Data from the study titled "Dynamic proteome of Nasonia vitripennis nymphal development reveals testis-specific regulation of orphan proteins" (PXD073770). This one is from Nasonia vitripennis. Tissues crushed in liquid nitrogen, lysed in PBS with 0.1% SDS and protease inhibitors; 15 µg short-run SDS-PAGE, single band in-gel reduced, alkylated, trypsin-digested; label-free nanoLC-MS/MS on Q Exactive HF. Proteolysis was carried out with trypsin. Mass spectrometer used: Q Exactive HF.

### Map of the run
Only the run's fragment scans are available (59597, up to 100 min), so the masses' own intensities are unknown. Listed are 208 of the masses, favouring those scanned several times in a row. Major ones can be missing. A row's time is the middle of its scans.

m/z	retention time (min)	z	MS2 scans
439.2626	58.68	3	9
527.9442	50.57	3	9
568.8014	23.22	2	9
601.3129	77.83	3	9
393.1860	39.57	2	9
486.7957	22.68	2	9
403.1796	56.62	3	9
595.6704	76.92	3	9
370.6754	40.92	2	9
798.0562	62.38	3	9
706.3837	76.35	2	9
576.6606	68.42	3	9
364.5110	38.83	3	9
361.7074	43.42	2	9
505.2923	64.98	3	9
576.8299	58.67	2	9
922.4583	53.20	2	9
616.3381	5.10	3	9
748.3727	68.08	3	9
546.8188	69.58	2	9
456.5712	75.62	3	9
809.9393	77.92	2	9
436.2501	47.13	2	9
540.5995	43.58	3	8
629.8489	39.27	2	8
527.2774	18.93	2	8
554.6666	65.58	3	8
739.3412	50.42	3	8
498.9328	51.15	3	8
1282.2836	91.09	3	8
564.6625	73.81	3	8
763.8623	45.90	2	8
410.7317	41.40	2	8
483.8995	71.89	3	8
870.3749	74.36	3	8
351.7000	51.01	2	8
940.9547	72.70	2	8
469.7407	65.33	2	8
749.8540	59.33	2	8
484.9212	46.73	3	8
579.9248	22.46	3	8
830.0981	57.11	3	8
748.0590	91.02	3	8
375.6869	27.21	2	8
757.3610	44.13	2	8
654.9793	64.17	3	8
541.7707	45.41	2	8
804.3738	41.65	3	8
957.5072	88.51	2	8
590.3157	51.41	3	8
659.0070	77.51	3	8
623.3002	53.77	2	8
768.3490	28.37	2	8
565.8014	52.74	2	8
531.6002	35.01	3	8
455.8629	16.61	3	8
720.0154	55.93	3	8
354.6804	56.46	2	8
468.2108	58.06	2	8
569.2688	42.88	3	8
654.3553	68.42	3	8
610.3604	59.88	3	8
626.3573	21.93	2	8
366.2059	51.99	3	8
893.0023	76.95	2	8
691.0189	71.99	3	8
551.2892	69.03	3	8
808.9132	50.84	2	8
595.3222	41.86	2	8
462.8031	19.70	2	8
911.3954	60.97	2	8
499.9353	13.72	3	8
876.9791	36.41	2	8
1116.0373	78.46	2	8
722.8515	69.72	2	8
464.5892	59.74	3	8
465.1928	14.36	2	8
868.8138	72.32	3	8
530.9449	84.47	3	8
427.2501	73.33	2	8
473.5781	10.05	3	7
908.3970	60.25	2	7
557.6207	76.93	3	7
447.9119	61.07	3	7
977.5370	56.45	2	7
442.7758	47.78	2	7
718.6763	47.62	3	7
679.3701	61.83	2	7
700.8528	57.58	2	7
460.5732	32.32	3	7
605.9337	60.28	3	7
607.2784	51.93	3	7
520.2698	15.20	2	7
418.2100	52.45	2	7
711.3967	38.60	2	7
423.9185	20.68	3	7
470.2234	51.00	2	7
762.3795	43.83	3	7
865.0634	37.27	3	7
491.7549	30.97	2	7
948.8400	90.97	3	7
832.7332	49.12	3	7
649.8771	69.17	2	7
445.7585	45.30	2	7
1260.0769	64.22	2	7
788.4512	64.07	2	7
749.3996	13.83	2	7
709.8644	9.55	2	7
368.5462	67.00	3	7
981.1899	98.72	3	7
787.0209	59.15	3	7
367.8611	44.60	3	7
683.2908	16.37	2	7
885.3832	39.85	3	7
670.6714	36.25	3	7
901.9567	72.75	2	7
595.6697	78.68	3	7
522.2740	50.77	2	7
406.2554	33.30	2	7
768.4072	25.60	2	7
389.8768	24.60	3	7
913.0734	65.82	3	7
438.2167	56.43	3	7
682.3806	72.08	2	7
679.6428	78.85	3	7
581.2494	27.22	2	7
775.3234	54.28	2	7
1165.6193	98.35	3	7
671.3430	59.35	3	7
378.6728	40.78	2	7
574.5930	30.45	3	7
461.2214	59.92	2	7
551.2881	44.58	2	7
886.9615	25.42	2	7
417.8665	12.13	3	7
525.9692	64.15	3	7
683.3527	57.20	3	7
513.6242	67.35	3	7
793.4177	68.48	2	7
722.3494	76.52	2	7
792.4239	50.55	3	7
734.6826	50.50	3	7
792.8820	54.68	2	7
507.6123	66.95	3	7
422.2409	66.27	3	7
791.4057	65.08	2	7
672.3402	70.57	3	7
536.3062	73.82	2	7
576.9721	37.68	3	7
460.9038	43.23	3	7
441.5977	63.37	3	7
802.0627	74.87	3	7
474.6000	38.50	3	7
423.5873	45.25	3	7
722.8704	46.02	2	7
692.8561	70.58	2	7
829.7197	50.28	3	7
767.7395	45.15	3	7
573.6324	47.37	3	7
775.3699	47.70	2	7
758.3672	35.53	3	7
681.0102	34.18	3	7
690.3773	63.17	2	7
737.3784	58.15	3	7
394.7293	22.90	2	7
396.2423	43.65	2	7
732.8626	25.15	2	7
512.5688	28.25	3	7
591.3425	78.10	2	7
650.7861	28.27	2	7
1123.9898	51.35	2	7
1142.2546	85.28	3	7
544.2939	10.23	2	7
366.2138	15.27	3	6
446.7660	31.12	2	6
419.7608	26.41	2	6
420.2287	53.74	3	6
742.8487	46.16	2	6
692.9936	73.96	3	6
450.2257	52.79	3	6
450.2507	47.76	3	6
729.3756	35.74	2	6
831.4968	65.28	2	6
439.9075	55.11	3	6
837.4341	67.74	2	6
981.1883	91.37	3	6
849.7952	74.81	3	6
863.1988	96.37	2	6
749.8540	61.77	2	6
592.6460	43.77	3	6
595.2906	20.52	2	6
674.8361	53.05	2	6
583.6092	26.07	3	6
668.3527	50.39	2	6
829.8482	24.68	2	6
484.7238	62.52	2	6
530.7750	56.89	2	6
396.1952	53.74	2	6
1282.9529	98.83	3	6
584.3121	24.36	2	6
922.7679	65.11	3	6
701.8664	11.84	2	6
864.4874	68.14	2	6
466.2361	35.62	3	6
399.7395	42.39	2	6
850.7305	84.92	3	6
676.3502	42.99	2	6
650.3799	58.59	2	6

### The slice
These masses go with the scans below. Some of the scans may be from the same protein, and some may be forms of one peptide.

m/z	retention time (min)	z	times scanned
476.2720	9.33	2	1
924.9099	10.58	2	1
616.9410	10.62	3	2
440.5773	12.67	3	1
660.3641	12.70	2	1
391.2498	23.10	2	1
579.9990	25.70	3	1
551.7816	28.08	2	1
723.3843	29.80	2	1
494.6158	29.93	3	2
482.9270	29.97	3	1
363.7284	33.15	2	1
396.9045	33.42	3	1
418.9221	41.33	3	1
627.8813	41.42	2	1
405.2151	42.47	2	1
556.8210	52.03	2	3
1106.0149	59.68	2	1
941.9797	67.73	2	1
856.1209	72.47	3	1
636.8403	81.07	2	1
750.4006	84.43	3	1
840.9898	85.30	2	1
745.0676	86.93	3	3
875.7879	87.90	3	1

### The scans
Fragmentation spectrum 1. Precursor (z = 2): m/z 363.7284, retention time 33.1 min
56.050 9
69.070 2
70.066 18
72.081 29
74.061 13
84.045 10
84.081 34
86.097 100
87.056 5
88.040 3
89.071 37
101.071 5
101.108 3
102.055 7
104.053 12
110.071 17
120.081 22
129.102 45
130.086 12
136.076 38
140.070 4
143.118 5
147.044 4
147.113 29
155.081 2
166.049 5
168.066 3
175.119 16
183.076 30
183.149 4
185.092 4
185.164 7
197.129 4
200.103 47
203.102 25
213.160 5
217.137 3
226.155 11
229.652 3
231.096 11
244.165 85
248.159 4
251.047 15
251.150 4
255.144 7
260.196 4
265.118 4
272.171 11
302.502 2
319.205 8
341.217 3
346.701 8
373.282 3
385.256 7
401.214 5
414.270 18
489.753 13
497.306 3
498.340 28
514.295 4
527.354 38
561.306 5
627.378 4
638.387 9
Putative peptide: AQLGLPK (prob. 99%)
Interpreted peaks: 147.113 is y1+ | 244.165 is y2+ | 414.270 is y4+ | 527.354 is y5+ | 200.103 is b2+ | 129.102 is y1-H2O+ | 130.086 is y1-NH3+ | 226.155 is y2-H2O+ | 638.387 is y6-NH3+ | 183.076 is b2-NH3+ | 70.066 is immonium P | 84.045 is immonium Q-NH3 | 84.081 is immonium K-NH3 | 86.097 is immonium L/I | 101.071 is immonium Q | 101.108 is immonium K

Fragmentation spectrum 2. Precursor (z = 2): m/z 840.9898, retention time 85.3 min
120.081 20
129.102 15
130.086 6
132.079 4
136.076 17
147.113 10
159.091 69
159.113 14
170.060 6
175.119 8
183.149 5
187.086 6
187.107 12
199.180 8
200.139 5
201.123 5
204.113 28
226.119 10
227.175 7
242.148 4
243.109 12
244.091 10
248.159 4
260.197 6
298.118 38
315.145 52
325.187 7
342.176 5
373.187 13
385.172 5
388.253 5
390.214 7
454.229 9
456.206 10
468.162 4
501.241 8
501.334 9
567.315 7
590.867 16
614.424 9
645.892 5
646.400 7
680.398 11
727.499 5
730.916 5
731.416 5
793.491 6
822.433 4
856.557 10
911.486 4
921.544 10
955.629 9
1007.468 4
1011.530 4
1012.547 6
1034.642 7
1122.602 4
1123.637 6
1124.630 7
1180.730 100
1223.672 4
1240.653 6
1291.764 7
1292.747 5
Putative peptide: SVWQPQVEILLQLK (prob. 99%)
Interpreted peaks: 147.113 is y1+ | 260.197 is y2+ | 388.253 is y3+ | 501.334 is y4+ | 614.424 is y5+ | 727.499 is y6+ | 856.557 is y7+ | 955.629 is y8+ | 1180.730 is y10+ | 590.867 is y10++ | 187.107 is b2+ | 373.187 is b3+ | 501.241 is b4+ | 129.102 is y1-H2O+ | 130.086 is y1-NH3+ | 1291.764 is y11-NH3+ | 645.892 is y11-H2O++ | 159.113 is a2+ | 199.180 is int. IL-CO | 226.119 is int. QP | 227.175 is int. IL | 242.148 is int. LQ | 315.145 is int. WQ | 325.187 is int. PQV | 454.229 is int. PQVE | 567.315 is int. PQVEI | 680.398 is int. PQVEIL | 159.091 is immonium W

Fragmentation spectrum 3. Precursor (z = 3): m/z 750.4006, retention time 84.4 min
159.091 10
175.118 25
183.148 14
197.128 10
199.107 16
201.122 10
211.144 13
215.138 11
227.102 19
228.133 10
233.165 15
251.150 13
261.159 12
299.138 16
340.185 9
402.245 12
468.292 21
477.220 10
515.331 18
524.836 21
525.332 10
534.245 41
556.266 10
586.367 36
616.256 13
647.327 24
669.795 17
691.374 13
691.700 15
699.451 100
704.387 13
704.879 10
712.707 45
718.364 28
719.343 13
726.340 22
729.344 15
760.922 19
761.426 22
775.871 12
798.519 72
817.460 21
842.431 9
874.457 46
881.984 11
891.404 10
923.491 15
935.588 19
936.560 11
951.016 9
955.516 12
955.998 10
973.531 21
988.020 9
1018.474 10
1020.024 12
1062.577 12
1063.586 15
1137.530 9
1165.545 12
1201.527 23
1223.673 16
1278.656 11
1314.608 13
Putative peptide: IPEM[Oxidation]ELLEDDLHVLALVQR (prob. 98%)
Interpreted peaks: 175.118 is y1+ | 402.245 is y3+ | 515.331 is y4+ | 586.367 is y5+ | 699.451 is y6+ | 798.519 is y7+ | 935.588 is y8+ | 468.292 is y8++ | 524.836 is y9++ | 704.387 is y12++ | 760.922 is y13++ | 817.460 is y14++ | 881.984 is y15++ | 955.516 is y16++ | 1020.024 is y17++ | 712.707 is y18+++ | 211.144 is b2+ | 340.185 is b3+ | 616.256 is b5+ | 729.344 is b6+ | 842.431 is b7+ | 1201.527 is b10+ | 1314.608 is b11+ | 726.340 is b12++ | 775.871 is b13++ | 988.020 is y17-CH4SO++ | 1137.530 is b10-CH4SO+ | 183.148 is a2+ | 199.107 is int. PE-CO | 227.102 is int. PE | 228.133 is int. VQ | 251.150 is int. LH | 761.426 is y13++ iso1

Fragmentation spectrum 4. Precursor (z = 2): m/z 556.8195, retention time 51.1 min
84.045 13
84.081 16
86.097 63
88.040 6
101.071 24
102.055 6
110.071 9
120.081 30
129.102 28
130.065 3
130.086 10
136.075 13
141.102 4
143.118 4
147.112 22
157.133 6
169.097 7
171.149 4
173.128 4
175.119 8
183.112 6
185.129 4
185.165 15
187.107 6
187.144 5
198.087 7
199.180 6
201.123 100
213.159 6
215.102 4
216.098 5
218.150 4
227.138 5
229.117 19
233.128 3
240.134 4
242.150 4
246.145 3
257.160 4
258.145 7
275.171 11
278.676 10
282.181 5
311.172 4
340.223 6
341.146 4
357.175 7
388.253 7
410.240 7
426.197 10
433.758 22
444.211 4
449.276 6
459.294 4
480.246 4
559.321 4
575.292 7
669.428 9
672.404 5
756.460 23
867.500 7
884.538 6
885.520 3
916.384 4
Putative peptide: DIQSLPAIQK (prob. 99%)
Interpreted peaks: 147.112 is y1+ | 275.171 is y2+ | 388.253 is y3+ | 459.294 is y4+ | 278.676 is y5++ | 669.428 is y6+ | 756.460 is y7+ | 229.117 is b2+ | 357.175 is b3+ | 444.211 is b4+ | 129.102 is y1-H2O+ | 130.086 is y1-NH3+ | 257.160 is y2-H2O+ | 258.145 is y2-NH3+ | 867.500 is y8-NH3+ | 433.758 is y8-H2O++ | 426.197 is b4-H2O+ | 88.040 is a1+ | 201.123 is a2+ | 141.102 is int. PA-CO | 157.133 is int. AI-CO | 169.097 is int. PA | 185.129 is int. AI | 198.087 is int. QS-H2O | 216.098 is int. QS | 242.150 is int. IQ | 282.181 is int. LPA | 410.240 is int. PAIQ | 84.045 is immonium Q-NH3 | 84.081 is immonium K-NH3 | 86.097 is immonium L/I | 101.071 is immonium Q

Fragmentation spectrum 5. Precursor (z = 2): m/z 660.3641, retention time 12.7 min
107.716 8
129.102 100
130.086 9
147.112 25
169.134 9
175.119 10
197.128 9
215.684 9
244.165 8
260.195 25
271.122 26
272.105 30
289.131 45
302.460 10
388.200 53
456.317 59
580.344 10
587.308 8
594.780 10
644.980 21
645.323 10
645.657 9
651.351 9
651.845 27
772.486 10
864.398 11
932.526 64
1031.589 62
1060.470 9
Putative peptide: C[Carbamidomethyl]KVC[Carbamidomethyl]STKPVIK (prob. 99%)
Interpreted peaks: 147.112 is y1+ | 260.195 is y2+ | 456.317 is y4+ | 772.486 is y7+ | 932.526 is y8+ | 1031.589 is y9+ | 580.344 is y10++ | 289.131 is b2+ | 388.200 is b3+ | 864.398 is b7+ | 587.308 is b10++ | 129.102 is y1-H2O+ | 130.086 is y1-NH3+ | 271.122 is b2-H2O+ | 272.105 is b2-NH3+ | 651.351 is p-H2O++ | 651.845 is p-NH3++ | 169.134 is int. PV-CO | 197.128 is int. PV

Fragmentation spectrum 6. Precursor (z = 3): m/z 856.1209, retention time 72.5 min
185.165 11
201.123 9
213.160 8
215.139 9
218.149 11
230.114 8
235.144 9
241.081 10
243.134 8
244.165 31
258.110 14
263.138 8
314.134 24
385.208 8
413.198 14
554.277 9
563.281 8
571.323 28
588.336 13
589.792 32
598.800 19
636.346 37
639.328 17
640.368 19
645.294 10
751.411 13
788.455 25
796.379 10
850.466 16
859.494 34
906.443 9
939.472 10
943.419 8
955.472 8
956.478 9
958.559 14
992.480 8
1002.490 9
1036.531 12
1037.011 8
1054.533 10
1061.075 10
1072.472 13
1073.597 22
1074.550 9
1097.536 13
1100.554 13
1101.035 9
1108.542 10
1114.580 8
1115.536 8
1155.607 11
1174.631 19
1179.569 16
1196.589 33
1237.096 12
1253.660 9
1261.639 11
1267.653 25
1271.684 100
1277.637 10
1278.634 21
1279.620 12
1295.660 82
Putative peptide: QESTPPRETVAVPTDVASLEAAVAK (prob. 99%)
Interpreted peaks: 218.149 is y2+ | 588.336 is y6+ | 788.455 is y8+ | 859.494 is y9+ | 958.559 is y10+ | 1073.597 is y11+ | 1174.631 is y12+ | 1271.684 is y13+ | 636.346 is y13++ | 1061.075 is y21++ | 258.110 is b2+ | 563.281 is b10++ | 1196.589 is b11+ | 598.800 is b11++ | 1295.660 is b12+ | 1054.533 is b20++ | 201.123 is y2-NH3+ | 1253.660 is y13-H2O+ | 241.081 is b2-NH3+ | 554.277 is b10-H2O++ | 1179.569 is b11-NH3+ | 589.792 is b11-H2O++ | 1277.637 is b12-H2O+ | 1278.634 is b12-NH3+ | 639.328 is b12-H2O++ | 796.379 is b15-NH3++ | 230.114 is a2+ | 215.139 is int. LE-CO | 243.134 is int. LE | 314.134 is int. PTD | 385.208 is int. LEAA

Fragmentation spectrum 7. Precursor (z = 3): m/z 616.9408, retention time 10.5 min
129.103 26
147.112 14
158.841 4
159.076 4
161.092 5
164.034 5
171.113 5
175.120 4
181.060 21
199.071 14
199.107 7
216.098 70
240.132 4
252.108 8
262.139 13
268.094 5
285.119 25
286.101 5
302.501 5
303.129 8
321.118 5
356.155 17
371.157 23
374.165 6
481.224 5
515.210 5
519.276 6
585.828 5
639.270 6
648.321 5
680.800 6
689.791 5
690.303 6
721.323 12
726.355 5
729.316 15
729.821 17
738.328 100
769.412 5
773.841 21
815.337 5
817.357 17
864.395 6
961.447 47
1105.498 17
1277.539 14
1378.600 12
Putative peptide: SQSAPTGDGSPSEEKEDK (prob. 99%)
Interpreted peaks: 147.112 is y1+ | 262.139 is y2+ | 519.276 is y4+ | 648.321 is y5+ | 864.395 is y7+ | 961.447 is y8+ | 481.224 is y8++ | 1105.498 is y10+ | 1277.539 is y12+ | 639.270 is y12++ | 1378.600 is y13+ | 689.791 is y13++ | 738.328 is y14++ | 773.841 is y15++ | 817.357 is y16++ | 216.098 is b2+ | 303.129 is b3+ | 374.165 is b4+ | 729.821 is b15++ | 129.103 is y1-H2O+ | 680.800 is y13-H2O++ | 729.316 is y14-H2O++ | 199.071 is b2-NH3+ | 285.119 is b3-H2O+ | 286.101 is b3-NH3+ | 356.155 is b4-H2O+ | 159.076 is int. SA | 171.113 is int. PT-CO | 199.107 is int. PT | 371.157 is int. PTGD | 515.210 is int. PTGDGS

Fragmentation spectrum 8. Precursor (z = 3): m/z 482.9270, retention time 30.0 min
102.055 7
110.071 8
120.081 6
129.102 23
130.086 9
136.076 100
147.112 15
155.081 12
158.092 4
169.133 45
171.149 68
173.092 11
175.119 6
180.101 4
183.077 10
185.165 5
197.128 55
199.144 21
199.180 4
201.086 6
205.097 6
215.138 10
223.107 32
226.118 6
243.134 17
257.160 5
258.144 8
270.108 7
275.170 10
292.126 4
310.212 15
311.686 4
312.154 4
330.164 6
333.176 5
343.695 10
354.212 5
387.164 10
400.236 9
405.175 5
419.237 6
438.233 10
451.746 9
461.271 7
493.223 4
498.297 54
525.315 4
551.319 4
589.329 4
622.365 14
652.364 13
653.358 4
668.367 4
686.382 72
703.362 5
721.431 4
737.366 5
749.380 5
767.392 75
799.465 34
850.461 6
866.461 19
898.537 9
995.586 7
Putative peptide: EASYPVLPQKGEK selected as M+1 (prob. 99%)
Interpreted peaks: 147.112 is y1+ | 333.176 is y3+ | 461.271 is y4+ | 589.329 is y5+ | 686.382 is y6+ | 343.695 is y6++ | 799.465 is y7+ | 400.236 is y7++ | 898.537 is y8+ | 995.586 is y9+ | 498.297 is y9++ | 201.086 is b2+ | 129.102 is y1-H2O+ | 130.086 is y1-NH3+ | 258.144 is y2-H2O+ | 668.367 is y6-H2O+ | 183.077 is b2-H2O+ | 270.108 is b3-H2O+ | 102.055 is a1+ | 173.092 is a2+ | 310.212 is int. PVL | 354.212 is int. PQK | 136.076 is immonium Y

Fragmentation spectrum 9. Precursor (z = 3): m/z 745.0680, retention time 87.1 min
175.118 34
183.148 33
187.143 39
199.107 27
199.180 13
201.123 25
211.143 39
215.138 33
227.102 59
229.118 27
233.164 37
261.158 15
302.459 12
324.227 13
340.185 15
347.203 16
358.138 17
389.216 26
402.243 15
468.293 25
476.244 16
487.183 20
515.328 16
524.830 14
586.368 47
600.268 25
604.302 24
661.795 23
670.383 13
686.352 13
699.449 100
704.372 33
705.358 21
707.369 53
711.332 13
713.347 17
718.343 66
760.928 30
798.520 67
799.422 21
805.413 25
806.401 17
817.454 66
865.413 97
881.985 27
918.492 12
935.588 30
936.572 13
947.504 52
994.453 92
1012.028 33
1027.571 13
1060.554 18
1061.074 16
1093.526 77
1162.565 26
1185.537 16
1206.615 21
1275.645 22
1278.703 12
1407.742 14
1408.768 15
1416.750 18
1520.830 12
Compared with scan 3, the neutral mass is about 16.00 Da lighter. Recurring here: that scan's y7+, y8+, y8++, y9++, y12++, y13++, y14++ and y15++. Shifted by that mass, divided by the ion's charge: scan 3's b5+ to 600.268, b6+ to 713.347, b10+ to 1185.537, b12++ to 718.343, y16++ to 947.504.
Putative peptide: IPEMELLEDDLHVLALVQR (prob. 99%)
Interpreted peaks: 175.118 is y1+ | 402.243 is y3+ | 515.328 is y4+ | 586.368 is y5+ | 699.449 is y6+ | 798.520 is y7+ | 935.588 is y8+ | 468.293 is y8++ | 524.830 is y9++ | 1278.703 is y11+ | 1407.742 is y12+ | 704.372 is y12++ | 1520.830 is y13+ | 760.928 is y13++ | 817.454 is y14++ | 881.985 is y15++ | 947.504 is y16++ | 1012.028 is y17++ | 1060.554 is y18++ | 707.369 is y18+++ | 211.143 is b2+ | 340.185 is b3+ | 600.268 is b5+ | 713.347 is b6+ | 1185.537 is b10+ | 718.343 is b12++ | 183.148 is a2+ | 199.107 is int. PE-CO | 201.123 is int. DL-CO | 227.102 is int. PE | 229.118 is int. DL | 487.183 is int. PEME
Probable co-eluting peptide: FIQVESLPLIVEFNQETAR, charge 3, m/z 745.07; its peaks: 261.158 is b2+ | 347.203 is y3+ | 389.216 is b3+ | 476.244 is y4+ | 604.302 is y5+ | 865.413 is y7+ | 994.453 is y8+ | 1093.526 is y9+ | 1416.750 is y12+

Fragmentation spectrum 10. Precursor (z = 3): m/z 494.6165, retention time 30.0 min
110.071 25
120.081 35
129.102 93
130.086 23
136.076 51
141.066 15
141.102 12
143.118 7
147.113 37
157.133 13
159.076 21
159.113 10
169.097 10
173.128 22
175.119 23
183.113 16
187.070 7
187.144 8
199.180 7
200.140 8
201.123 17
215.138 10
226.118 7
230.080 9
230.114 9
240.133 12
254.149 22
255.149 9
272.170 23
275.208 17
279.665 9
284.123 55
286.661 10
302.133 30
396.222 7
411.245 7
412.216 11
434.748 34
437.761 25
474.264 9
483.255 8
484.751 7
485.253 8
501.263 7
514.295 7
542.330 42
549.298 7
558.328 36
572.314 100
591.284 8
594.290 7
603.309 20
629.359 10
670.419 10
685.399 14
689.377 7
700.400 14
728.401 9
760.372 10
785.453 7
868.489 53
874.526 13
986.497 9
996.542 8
Putative peptide: LSALTGAPAAAPADKK (prob. 99%)
Interpreted peaks: 147.113 is y1+ | 275.208 is y2+ | 558.328 is y5+ | 279.665 is y5++ | 629.359 is y6+ | 700.400 is y7+ | 868.489 is y9+ | 434.748 is y9++ | 996.542 is y11+ | 549.298 is y12++ | 201.123 is b2+ | 129.102 is y1-H2O+ | 130.086 is y1-NH3+ | 183.113 is b2-H2O+ | 254.149 is b3-H2O+ | 173.128 is a2+ | 226.118 is int. GAP | 230.114 is int. TGA | 240.133 is int. APA | 284.123 is int. PAD | 412.216 is int. PADK

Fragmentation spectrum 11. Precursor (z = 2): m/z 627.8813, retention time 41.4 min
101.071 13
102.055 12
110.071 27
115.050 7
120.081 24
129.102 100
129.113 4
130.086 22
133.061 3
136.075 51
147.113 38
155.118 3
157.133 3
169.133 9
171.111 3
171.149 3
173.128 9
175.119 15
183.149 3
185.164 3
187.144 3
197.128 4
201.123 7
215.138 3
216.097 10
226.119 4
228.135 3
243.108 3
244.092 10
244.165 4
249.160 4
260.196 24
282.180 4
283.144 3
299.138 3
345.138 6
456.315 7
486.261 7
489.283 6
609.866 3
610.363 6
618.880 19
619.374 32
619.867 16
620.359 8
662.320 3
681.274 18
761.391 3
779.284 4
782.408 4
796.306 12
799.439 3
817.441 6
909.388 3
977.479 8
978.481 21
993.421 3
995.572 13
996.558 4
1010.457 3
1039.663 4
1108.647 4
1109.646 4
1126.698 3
Putative peptide: QSSLNRLPVLK (prob. 95%)
Interpreted peaks: 147.113 is y1+ | 260.196 is y2+ | 456.315 is y4+ | 1039.663 is y9+ | 1126.698 is y10+ | 216.097 is b2+ | 799.439 is b7+ | 995.572 is b9+ | 1108.647 is b10+ | 129.102 is y1-H2O+ | 130.086 is y1-NH3+ | 782.408 is b7-NH3+ | 489.283 is b9-H2O++ | 101.071 is a1+ | 618.880 is p-H2O++ | 619.374 is p-NH3++ | 129.113 is immonium R | 1109.646 is b10+ iso1

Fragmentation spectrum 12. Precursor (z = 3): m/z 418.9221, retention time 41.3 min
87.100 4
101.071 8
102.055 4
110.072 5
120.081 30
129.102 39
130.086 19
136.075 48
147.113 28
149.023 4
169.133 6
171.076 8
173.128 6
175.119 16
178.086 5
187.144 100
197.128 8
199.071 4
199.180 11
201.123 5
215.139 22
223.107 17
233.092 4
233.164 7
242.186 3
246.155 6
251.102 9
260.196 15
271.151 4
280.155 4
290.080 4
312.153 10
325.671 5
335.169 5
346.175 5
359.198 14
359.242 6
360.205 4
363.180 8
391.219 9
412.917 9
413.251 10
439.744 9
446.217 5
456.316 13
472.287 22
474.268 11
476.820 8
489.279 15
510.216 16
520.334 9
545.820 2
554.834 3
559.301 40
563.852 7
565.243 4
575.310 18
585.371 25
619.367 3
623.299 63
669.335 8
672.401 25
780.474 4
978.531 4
Same neutral mass as scan 11, at another charge and at about the same time. The peaks in common include scan 11's y1+, y2+ and y4+.
Putative peptide: QSSLNRLPVLK (prob. 99%)
Interpreted peaks: 147.113 is y1+ | 260.196 is y2+ | 456.316 is y4+ | 476.820 is y8++ | 520.334 is y9++ | 563.852 is y10++ | 554.834 is b10++ | 129.102 is y1-H2O+ | 130.086 is y1-NH3+ | 242.186 is y2-H2O+ | 199.071 is b2-NH3+ | 669.335 is b6-NH3+ | 335.169 is b6-NH3++ | 391.219 is b7-H2O++ | 439.744 is b8-H2O++ | 978.531 is b9-NH3+ | 489.279 is b9-H2O++ | 545.820 is b10-H2O++ | 101.071 is a1+ | 412.917 is p-H2O+++ | 413.251 is p-NH3+++

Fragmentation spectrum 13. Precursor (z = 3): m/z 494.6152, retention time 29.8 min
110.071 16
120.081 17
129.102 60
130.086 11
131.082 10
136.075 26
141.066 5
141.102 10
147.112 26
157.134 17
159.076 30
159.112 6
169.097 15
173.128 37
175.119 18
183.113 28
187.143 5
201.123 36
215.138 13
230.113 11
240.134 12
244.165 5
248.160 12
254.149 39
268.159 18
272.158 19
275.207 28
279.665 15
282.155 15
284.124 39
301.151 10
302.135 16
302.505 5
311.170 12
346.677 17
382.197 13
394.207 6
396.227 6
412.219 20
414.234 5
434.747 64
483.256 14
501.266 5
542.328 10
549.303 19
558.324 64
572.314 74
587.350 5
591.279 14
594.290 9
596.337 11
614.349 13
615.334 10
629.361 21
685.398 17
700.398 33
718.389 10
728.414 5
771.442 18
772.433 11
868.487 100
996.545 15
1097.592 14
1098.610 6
Same precursor as scan 10 and at about the same time. The peaks in common include that scan's y5+, y5++, y6+, y7+, y9+, y9++, y11+ and y12++.
Putative peptide: LSALTGAPAAAPADKK (prob. 99%)
Interpreted peaks: 147.112 is y1+ | 275.207 is y2+ | 558.324 is y5+ | 279.665 is y5++ | 629.361 is y6+ | 700.398 is y7+ | 868.487 is y9+ | 434.747 is y9++ | 996.545 is y11+ | 1097.592 is y12+ | 549.303 is y12++ | 201.123 is b2+ | 272.158 is b3+ | 614.349 is b7+ | 129.102 is y1-H2O+ | 130.086 is y1-NH3+ | 183.113 is b2-H2O+ | 254.149 is b3-H2O+ | 596.337 is b7-H2O+ | 173.128 is a2+ | 244.165 is a3+ | 131.082 is int. SA-CO | 141.066 is int. SA-H2O | 141.102 is int. AP-CO | 159.076 is int. SA | 169.097 is int. AP | 187.143 is int. LT-CO | 215.138 is int. LT | 230.113 is int. TGA | 240.134 is int. APA | 284.124 is int. PAD | 311.170 is int. APAA | 412.219 is int. PADK

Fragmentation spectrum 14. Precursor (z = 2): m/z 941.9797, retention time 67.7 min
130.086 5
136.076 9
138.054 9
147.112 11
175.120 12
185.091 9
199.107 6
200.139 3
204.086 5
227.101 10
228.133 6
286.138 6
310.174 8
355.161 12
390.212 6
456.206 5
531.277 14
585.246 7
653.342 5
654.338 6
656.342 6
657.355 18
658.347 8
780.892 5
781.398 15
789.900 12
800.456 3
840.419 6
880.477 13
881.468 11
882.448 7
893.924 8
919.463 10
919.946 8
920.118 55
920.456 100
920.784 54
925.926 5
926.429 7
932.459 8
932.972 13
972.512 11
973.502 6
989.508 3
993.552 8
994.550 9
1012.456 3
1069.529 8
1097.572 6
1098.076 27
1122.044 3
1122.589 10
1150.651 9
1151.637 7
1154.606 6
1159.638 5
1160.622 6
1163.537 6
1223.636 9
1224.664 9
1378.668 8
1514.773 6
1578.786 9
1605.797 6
Putative peptide: TTTPEQTEIVQAM[Oxidation]FLR selected as M+2 (prob. 45%); or TTTPEQ[Deamidated]TEIVQAM[Oxidation]FLR selected as M+1 (prob. 45%)
The extra dalton could be deamidation or an isotope peak.
Interpreted peaks (first sequence): 175.120 is y1+ | 653.342 is y5+ | 781.398 is y6+ | 880.477 is y7+ | 993.552 is y8+ | 1122.589 is y9+ | 1223.636 is y10+ | 1159.638 is y10-CH4SO+ | 780.892 is y13-NH3++ | 185.091 is b2-H2O+ | 286.138 is b3-H2O+ | 932.459 is p-NH3++ | 994.550 is y8+ iso1

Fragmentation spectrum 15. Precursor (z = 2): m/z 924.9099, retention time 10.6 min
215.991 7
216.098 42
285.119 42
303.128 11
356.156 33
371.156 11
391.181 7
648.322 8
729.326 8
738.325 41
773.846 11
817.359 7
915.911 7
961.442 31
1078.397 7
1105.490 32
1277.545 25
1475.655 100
Same neutral mass as scan 7, at another charge and at about the same time. The peaks in common include that scan's b3+, y5+, y8+, y10+, y12+, y14++, y15++ and y16++.
Putative peptide: SQSAPTGDGSPSEEKEDK (prob. 90%)
Interpreted peaks: 391.181 is y3+ | 648.322 is y5+ | 961.442 is y8+ | 1105.490 is y10+ | 1277.545 is y12+ | 1475.655 is y14+ | 738.325 is y14++ | 773.846 is y15++ | 817.359 is y16++ | 216.098 is b2+ | 303.128 is b3+ | 729.326 is y14-H2O++ | 285.119 is b3-H2O+ | 356.156 is b4-H2O+ | 915.911 is p-H2O++ | 371.156 is int. PTGD

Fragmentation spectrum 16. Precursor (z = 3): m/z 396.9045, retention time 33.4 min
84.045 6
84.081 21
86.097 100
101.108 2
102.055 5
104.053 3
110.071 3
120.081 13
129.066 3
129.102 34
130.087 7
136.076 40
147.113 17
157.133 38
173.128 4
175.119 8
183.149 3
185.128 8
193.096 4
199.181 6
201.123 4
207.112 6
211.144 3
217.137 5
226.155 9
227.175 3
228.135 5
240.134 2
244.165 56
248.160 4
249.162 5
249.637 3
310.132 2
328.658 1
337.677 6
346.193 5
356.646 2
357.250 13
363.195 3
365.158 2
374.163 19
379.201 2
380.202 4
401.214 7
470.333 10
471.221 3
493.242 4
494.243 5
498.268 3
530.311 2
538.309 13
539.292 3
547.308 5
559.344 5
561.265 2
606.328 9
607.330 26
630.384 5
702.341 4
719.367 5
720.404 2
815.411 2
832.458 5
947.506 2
Putative peptide: IKEQGYILPK (prob. 99%)
Interpreted peaks: 147.113 is y1+ | 244.165 is y2+ | 357.250 is y3+ | 470.333 is y4+ | 538.309 is y9++ | 719.367 is b6+ | 832.458 is b7+ | 129.102 is y1-H2O+ | 130.087 is y1-NH3+ | 226.155 is y2-H2O+ | 702.341 is b6-NH3+ | 183.149 is int. LP-CO | 199.181 is int. IL-CO | 211.144 is int. LP | 227.175 is int. IL | 84.045 is immonium E-H2O | 84.081 is immonium K-NH3 | 86.097 is immonium L/I | 101.108 is immonium K | 102.055 is immonium E | 136.076 is immonium Y

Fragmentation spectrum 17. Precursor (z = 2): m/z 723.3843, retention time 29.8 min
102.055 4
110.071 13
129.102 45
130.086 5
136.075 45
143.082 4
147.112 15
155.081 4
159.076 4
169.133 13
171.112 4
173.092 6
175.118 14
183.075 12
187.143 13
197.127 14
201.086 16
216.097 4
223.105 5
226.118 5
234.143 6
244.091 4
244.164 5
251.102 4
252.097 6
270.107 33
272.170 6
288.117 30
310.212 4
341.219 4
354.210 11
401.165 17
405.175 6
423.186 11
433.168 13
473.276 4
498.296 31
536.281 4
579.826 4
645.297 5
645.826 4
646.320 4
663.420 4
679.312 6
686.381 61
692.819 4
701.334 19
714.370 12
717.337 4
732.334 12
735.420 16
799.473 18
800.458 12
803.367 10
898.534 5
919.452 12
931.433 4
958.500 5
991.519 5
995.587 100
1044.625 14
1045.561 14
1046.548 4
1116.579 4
Putative peptide: EASYPVLPQKGEK (prob. 99%)
Interpreted peaks: 147.112 is y1+ | 686.381 is y6+ | 799.473 is y7+ | 898.534 is y8+ | 995.587 is y9+ | 498.296 is y9++ | 579.826 is y10++ | 201.086 is b2+ | 288.117 is b3+ | 129.102 is y1-H2O+ | 130.086 is y1-NH3+ | 183.075 is b2-H2O+ | 270.107 is b3-H2O+ | 433.168 is b4-H2O+ | 102.055 is a1+ | 173.092 is a2+ | 714.370 is p-H2O++ | 159.076 is int. AS | 169.133 is int. PV-CO | 197.127 is int. PV | 223.105 is int. SY-CO | 226.118 is int. PQ | 251.102 is int. SY | 310.212 is int. PVL | 354.210 is int. PQK | 473.276 is int. YPVL | 663.420 is int. PVLPQK | 136.075 is immonium Y

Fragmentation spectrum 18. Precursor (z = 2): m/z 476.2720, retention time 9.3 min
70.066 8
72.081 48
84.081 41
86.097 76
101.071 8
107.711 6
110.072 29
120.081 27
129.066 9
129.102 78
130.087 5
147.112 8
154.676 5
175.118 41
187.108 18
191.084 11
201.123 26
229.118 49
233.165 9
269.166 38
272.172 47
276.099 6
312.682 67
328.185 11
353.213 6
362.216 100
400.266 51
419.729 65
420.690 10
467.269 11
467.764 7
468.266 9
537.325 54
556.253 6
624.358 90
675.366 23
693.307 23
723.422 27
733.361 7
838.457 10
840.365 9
Putative peptide: LDVSHKPR (prob. 99%)
Interpreted peaks: 175.118 is y1+ | 272.172 is y2+ | 400.266 is y3+ | 537.325 is y4+ | 269.166 is y4++ | 624.358 is y5+ | 312.682 is y5++ | 723.422 is y6+ | 362.216 is y6++ | 838.457 is y7+ | 419.729 is y7++ | 229.118 is b2+ | 328.185 is b3+ | 353.213 is y6-H2O++ | 201.123 is a2+ | 467.269 is p-H2O++ | 187.108 is int. VS | 70.066 is immonium P | 72.081 is immonium V | 84.081 is immonium K-NH3 | 86.097 is immonium L/I | 110.072 is immonium H

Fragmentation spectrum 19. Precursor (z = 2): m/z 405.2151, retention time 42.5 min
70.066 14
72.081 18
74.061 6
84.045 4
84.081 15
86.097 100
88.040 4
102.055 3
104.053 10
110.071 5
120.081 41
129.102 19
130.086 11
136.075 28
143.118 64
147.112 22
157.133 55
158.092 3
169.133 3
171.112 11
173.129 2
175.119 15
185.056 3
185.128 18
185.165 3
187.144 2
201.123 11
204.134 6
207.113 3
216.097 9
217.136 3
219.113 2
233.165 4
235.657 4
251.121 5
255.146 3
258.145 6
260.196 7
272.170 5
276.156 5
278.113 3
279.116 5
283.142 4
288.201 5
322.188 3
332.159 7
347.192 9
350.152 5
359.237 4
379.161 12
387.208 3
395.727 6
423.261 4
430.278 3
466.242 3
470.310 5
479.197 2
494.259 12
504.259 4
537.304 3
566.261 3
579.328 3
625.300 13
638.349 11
Putative peptide: ALMFAEK (prob. 98%)
Interpreted peaks: 147.112 is y1+ | 276.156 is y2+ | 347.192 is y3+ | 494.259 is y4+ | 625.300 is y5+ | 185.128 is b2+ | 129.102 is y1-H2O+ | 130.086 is y1-NH3+ | 258.145 is y2-H2O+ | 157.133 is a2+ | 219.113 is int. FA | 251.121 is int. MF-CO | 279.116 is int. MF | 350.152 is int. MFA | 479.197 is int. MFAE | 84.045 is immonium E-H2O | 84.081 is immonium K-NH3 | 86.097 is immonium L/I | 102.055 is immonium E | 104.053 is immonium M | 120.081 is immonium F

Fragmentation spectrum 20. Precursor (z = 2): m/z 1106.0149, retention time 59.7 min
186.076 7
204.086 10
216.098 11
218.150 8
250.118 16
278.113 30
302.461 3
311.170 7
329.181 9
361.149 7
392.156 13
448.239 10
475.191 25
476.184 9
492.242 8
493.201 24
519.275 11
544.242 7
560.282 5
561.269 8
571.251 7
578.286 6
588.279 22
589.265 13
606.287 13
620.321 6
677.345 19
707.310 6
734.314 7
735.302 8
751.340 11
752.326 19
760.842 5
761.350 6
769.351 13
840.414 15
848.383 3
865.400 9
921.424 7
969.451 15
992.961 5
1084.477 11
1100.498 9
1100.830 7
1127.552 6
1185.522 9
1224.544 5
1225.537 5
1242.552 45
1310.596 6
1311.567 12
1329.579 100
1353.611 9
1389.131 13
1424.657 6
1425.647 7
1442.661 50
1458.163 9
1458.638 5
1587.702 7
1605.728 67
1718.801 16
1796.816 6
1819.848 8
Putative peptide: NYNTLYISGTDEYGTATEAK (prob. 90%)
Interpreted peaks: 218.150 is y2+ | 448.239 is y4+ | 519.275 is y5+ | 620.321 is y6+ | 677.345 is y7+ | 840.414 is y8+ | 1084.477 is y10+ | 1185.522 is y11+ | 1329.579 is y13+ | 1442.661 is y14+ | 1605.728 is y15+ | 1718.801 is y16+ | 1819.848 is y17+ | 278.113 is b2+ | 392.156 is b3+ | 493.201 is b4+ | 606.287 is b5+ | 769.351 is b6+ | 1242.552 is b11+ | 329.181 is y3-H2O+ | 1311.567 is y13-H2O+ | 1424.657 is y14-H2O+ | 1425.647 is y14-NH3+ | 1587.702 is y15-H2O+ | 475.191 is b4-H2O+ | 588.279 is b5-H2O+ | 589.265 is b5-NH3+ | 751.340 is b6-H2O+ | 752.326 is b6-NH3+ | 865.400 is b7-NH3+ | 1224.544 is b11-H2O+ | 1225.537 is b11-NH3+ | 250.118 is a2+ | 216.098 is int. NT | 492.242 is int. YNTL

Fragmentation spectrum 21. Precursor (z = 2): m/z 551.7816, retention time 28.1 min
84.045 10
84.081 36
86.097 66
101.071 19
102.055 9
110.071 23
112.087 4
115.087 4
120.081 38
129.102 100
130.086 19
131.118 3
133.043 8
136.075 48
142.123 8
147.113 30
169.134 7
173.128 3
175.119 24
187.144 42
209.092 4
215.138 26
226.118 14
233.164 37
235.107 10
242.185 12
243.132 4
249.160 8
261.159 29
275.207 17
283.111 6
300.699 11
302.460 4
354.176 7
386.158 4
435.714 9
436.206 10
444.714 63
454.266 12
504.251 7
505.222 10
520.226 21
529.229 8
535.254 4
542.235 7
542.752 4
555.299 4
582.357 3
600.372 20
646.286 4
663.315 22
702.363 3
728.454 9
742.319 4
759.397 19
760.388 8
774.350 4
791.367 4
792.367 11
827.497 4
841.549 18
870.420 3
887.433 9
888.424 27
Putative peptide: LTPQQIC[Carbamidomethyl]DK (prob. 99%)
Interpreted peaks: 147.113 is y1+ | 535.254 is y4+ | 663.315 is y5+ | 791.367 is y6+ | 888.424 is y7+ | 444.714 is y7++ | 215.138 is b2+ | 129.102 is y1-H2O+ | 130.086 is y1-NH3+ | 646.286 is y5-NH3+ | 774.350 is y6-NH3+ | 870.420 is y7-H2O+ | 435.714 is y7-H2O++ | 436.206 is y7-NH3++ | 187.144 is a2+ | 354.176 is int. PQQ | 742.319 is int. PQQIC[Carbamidomethyl]D | 84.045 is immonium Q-NH3 | 84.081 is immonium K-NH3 | 86.097 is immonium L/I | 101.071 is immonium Q | 133.043 is immonium C(cam)

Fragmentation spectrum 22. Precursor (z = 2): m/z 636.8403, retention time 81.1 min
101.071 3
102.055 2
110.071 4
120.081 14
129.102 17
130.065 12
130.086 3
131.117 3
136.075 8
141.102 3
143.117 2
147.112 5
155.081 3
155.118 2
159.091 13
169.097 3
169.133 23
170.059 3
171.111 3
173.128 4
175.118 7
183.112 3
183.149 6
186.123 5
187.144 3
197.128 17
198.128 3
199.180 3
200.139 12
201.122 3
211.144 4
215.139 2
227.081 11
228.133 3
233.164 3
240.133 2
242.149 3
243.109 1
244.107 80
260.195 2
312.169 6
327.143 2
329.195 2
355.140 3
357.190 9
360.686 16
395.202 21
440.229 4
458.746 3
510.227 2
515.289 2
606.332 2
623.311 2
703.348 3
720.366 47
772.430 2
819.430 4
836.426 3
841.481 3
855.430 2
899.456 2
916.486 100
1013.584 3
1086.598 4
Putative peptide: WGIPVPLDGYR (prob. 99%)
Interpreted peaks: 175.118 is y1+ | 395.202 is y3+ | 510.227 is y4+ | 623.311 is y5+ | 720.366 is y6+ | 360.686 is y6++ | 819.430 is y7+ | 916.486 is y8+ | 458.746 is y8++ | 515.289 is y9++ | 1086.598 is y10+ | 244.107 is b2+ | 357.190 is b3+ | 899.456 is y8-NH3+ | 329.195 is a3+ | 143.117 is int. GI-CO | 169.133 is int. PV-CO | 171.111 is int. GI | 183.149 is int. IP-CO | 197.128 is int. PV | 211.144 is int. IP | 136.075 is immonium Y | 159.091 is immonium W

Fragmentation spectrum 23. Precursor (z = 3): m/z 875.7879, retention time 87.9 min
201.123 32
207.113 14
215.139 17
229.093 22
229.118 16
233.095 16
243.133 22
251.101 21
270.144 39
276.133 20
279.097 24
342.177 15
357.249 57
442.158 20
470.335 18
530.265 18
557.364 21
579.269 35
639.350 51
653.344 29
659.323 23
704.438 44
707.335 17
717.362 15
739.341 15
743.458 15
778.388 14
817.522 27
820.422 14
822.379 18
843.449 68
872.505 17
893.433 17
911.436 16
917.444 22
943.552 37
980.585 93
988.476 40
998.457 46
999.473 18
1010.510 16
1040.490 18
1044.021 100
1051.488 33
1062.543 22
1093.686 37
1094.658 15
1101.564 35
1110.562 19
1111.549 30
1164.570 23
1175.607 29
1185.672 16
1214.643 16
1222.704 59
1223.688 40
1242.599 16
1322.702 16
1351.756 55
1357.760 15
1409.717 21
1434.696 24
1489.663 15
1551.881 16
Putative peptide: AQSATAPQQN[Deamidated]GNVTAEIAELEAAVLK (prob. 60%); or AQSATAPQQNGNVTAEIAELEAAVLK selected as M+1 (prob. 10%); or other (prob. 30%)
Interpreted peaks (first sequence): 743.458 is y7+ | 872.505 is y8+ | 943.552 is y9+ | 1185.672 is y11+ | 1357.760 is y13+ | 530.265 is b6+ | 998.457 is b10+

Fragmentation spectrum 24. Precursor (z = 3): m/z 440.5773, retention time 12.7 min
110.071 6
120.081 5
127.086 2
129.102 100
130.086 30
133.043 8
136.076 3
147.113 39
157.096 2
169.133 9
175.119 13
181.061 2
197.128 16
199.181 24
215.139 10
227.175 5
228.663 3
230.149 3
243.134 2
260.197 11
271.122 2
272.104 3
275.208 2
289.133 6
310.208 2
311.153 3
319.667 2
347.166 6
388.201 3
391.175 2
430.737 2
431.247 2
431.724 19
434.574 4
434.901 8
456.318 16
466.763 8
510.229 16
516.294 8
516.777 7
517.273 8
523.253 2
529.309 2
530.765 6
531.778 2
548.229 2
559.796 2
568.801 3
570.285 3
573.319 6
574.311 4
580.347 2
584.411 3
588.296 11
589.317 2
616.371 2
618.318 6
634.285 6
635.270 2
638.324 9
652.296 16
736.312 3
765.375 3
The same neutral mass as scan 5, in a different charge state and at about the same time. Recurring here: that scan's b2+, b3+, y1+, y2+, y4+ and y10++.
Putative peptide: C[Carbamidomethyl]KVC[Carbamidomethyl]STKPVIK (prob. 99%)
Interpreted peaks: 147.113 is y1+ | 260.197 is y2+ | 456.318 is y4+ | 228.663 is y4++ | 584.411 is y5+ | 466.763 is y8++ | 516.294 is y9++ | 580.347 is y10++ | 289.133 is b2+ | 388.201 is b3+ | 548.229 is b4+ | 635.270 is b5+ | 736.312 is b6+ | 530.765 is b9++ | 129.102 is y1-H2O+ | 130.086 is y1-NH3+ | 271.122 is b2-H2O+ | 272.104 is b2-NH3+ | 133.043 is a1+ | 434.574 is p-H2O+++ | 434.901 is p-NH3+++

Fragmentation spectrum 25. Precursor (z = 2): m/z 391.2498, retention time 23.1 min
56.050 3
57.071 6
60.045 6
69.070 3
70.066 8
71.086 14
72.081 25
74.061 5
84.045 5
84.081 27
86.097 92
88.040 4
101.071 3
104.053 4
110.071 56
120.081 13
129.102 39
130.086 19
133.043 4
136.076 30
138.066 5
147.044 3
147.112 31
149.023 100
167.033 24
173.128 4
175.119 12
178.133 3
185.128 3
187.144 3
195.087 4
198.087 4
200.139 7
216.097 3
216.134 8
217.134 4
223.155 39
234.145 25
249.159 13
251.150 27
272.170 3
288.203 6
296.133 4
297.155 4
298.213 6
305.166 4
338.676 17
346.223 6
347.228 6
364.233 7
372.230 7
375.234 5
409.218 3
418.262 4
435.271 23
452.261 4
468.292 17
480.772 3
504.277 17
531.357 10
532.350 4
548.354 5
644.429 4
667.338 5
Putative peptide: HILAISK (prob. 99%)
Interpreted peaks: 147.112 is y1+ | 234.145 is y2+ | 347.228 is y3+ | 418.262 is y4+ | 644.429 is y6+ | 251.150 is b2+ | 364.233 is b3+ | 435.271 is b4+ | 548.354 is b5+ | 129.102 is y1-H2O+ | 130.086 is y1-NH3+ | 216.134 is y2-H2O+ | 346.223 is b3-H2O+ | 223.155 is a2+ | 185.128 is int. LA | 298.213 is int. ILA | 60.045 is immonium S | 84.081 is immonium K-NH3 | 86.097 is immonium L/I | 110.071 is immonium H

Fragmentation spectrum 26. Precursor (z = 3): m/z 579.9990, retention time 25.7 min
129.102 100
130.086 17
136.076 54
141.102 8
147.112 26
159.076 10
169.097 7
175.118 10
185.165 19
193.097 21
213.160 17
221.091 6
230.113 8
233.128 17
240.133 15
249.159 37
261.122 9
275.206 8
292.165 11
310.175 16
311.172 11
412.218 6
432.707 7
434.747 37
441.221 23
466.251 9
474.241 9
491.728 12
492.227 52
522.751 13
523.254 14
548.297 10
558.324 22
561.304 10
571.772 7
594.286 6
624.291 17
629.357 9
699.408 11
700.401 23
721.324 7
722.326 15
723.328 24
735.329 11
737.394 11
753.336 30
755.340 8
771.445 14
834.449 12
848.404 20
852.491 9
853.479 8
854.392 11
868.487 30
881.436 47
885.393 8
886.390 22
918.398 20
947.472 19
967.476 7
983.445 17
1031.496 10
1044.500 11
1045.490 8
Relative to scan 10, this peptide measures about 256.15 Da heavier. The peaks in common include scan 10's y1+, y2+, y5+, y6+, y7+, y9+ and y9++.
Putative peptide: QKLSALTGAPAAAPADKK (prob. 90%)
Interpreted peaks: 147.112 is y1+ | 275.206 is y2+ | 558.324 is y5+ | 629.357 is y6+ | 700.401 is y7+ | 771.445 is y8+ | 868.487 is y9+ | 434.747 is y9++ | 129.102 is y1-H2O+ | 130.086 is y1-NH3+ | 240.133 is b2-NH3+ | 852.491 is b9-H2O+ | 853.479 is b9-NH3+

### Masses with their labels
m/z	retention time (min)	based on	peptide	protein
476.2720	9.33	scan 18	LDVSHKPR	Methionine--tRNA ligase, cytoplasmic (A0A7M7LKN2)
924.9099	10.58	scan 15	SQSAPTGDGSPSEEKEDK	Methionine--tRNA ligase, cytoplasmic (A0A7M7LKN2)
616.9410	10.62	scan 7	SQSAPTGDGSPSEEKEDK	Methionine--tRNA ligase, cytoplasmic (A0A7M7LKN2)
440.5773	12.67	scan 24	C[Carbamidomethyl]KVC[Carbamidomethyl]STKPVIK	Methionine--tRNA ligase, cytoplasmic (A0A7M7LKN2)
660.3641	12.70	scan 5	C[Carbamidomethyl]KVC[Carbamidomethyl]STKPVIK	Methionine--tRNA ligase, cytoplasmic (A0A7M7LKN2)
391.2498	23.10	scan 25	HILAISK	Methionine--tRNA ligase, cytoplasmic (A0A7M7LKN2)
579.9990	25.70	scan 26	QKLSALTGAPAAAPADKK	Methionine--tRNA ligase, cytoplasmic (A0A7M7LKN2)
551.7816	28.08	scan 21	LTPQQIC[Carbamidomethyl]DK	Methionine--tRNA ligase, cytoplasmic (A0A7M7LKN2)
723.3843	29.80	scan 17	EASYPVLPQKGEK	Methionine--tRNA ligase, cytoplasmic (A0A7M7LKN2)
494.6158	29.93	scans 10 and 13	LSALTGAPAAAPADKK	Methionine--tRNA ligase, cytoplasmic (A0A7M7LKN2)
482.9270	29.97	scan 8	EASYPVLPQKGEK selected as M+1	Methionine--tRNA ligase, cytoplasmic (A0A7M7LKN2)
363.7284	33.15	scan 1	AQLGLPK	Methionine--tRNA ligase, cytoplasmic (A0A7M7LKN2)
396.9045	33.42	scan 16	IKEQGYILPK	Methionine--tRNA ligase, cytoplasmic (A0A7M7LKN2)
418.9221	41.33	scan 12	QSSLNRLPVLK	Methionine--tRNA ligase, cytoplasmic (A0A7M7LKN2)
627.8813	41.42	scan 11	QSSLNRLPVLK	Methionine--tRNA ligase, cytoplasmic (A0A7M7LKN2)
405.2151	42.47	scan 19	ALMFAEK	Methionine--tRNA ligase, cytoplasmic (A0A7M7LKN2)
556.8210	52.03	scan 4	DIQSLPAIQK	Methionine--tRNA ligase, cytoplasmic (A0A7M7LKN2)
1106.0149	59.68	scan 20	NYNTLYISGTDEYGTATEAK	Methionine--tRNA ligase, cytoplasmic (A0A7M7LKN2)
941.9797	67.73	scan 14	TTTPEQTEIVQAM[Oxidation]FLR selected as M+2 (uncertain)	Methionine--tRNA ligase, cytoplasmic (A0A7M7LKN2)
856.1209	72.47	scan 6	QESTPPRETVAVPTDVASLEAAVAK	Methionine--tRNA ligase, cytoplasmic (A0A7M7LKN2)
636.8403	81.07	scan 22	WGIPVPLDGYR	Methionine--tRNA ligase, cytoplasmic (A0A7M7LKN2)
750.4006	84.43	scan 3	IPEM[Oxidation]ELLEDDLHVLALVQR	Methionine--tRNA ligase, cytoplasmic (A0A7M7LKN2)
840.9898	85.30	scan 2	SVWQPQVEILLQLK	Methionine--tRNA ligase, cytoplasmic (A0A7M7LKN2)
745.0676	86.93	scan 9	IPEMELLEDDLHVLALVQR	Methionine--tRNA ligase, cytoplasmic (A0A7M7LKN2)
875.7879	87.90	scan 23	AQSATAPQQN[Deamidated]GNVTAEIAELEAAVLK (uncertain)	Methionine--tRNA ligase, cytoplasmic (A0A7M7LKN2), if the peptide is right

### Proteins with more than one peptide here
- Scans 1, 2, 3, 4, 5, 6, 7, 8, 9, 10, 11, 12, 13, 14, 15, 16, 17, 18, 19, 20, 21, 22, 24, 25 and 26: 19 peptides of Methionine--tRNA ligase, cytoplasmic (100118578, A0A7M7LKN2). These scans cover residues 36-46, 98-105, 167-176, 210-227, 251-263, 301-320, 326-334, 356-381, 434-444, 498-508, 655-661, 667-685, 705-711, 767-773, 819-843 and 932-963 of its 968 residues. Scan 23 may belong here too.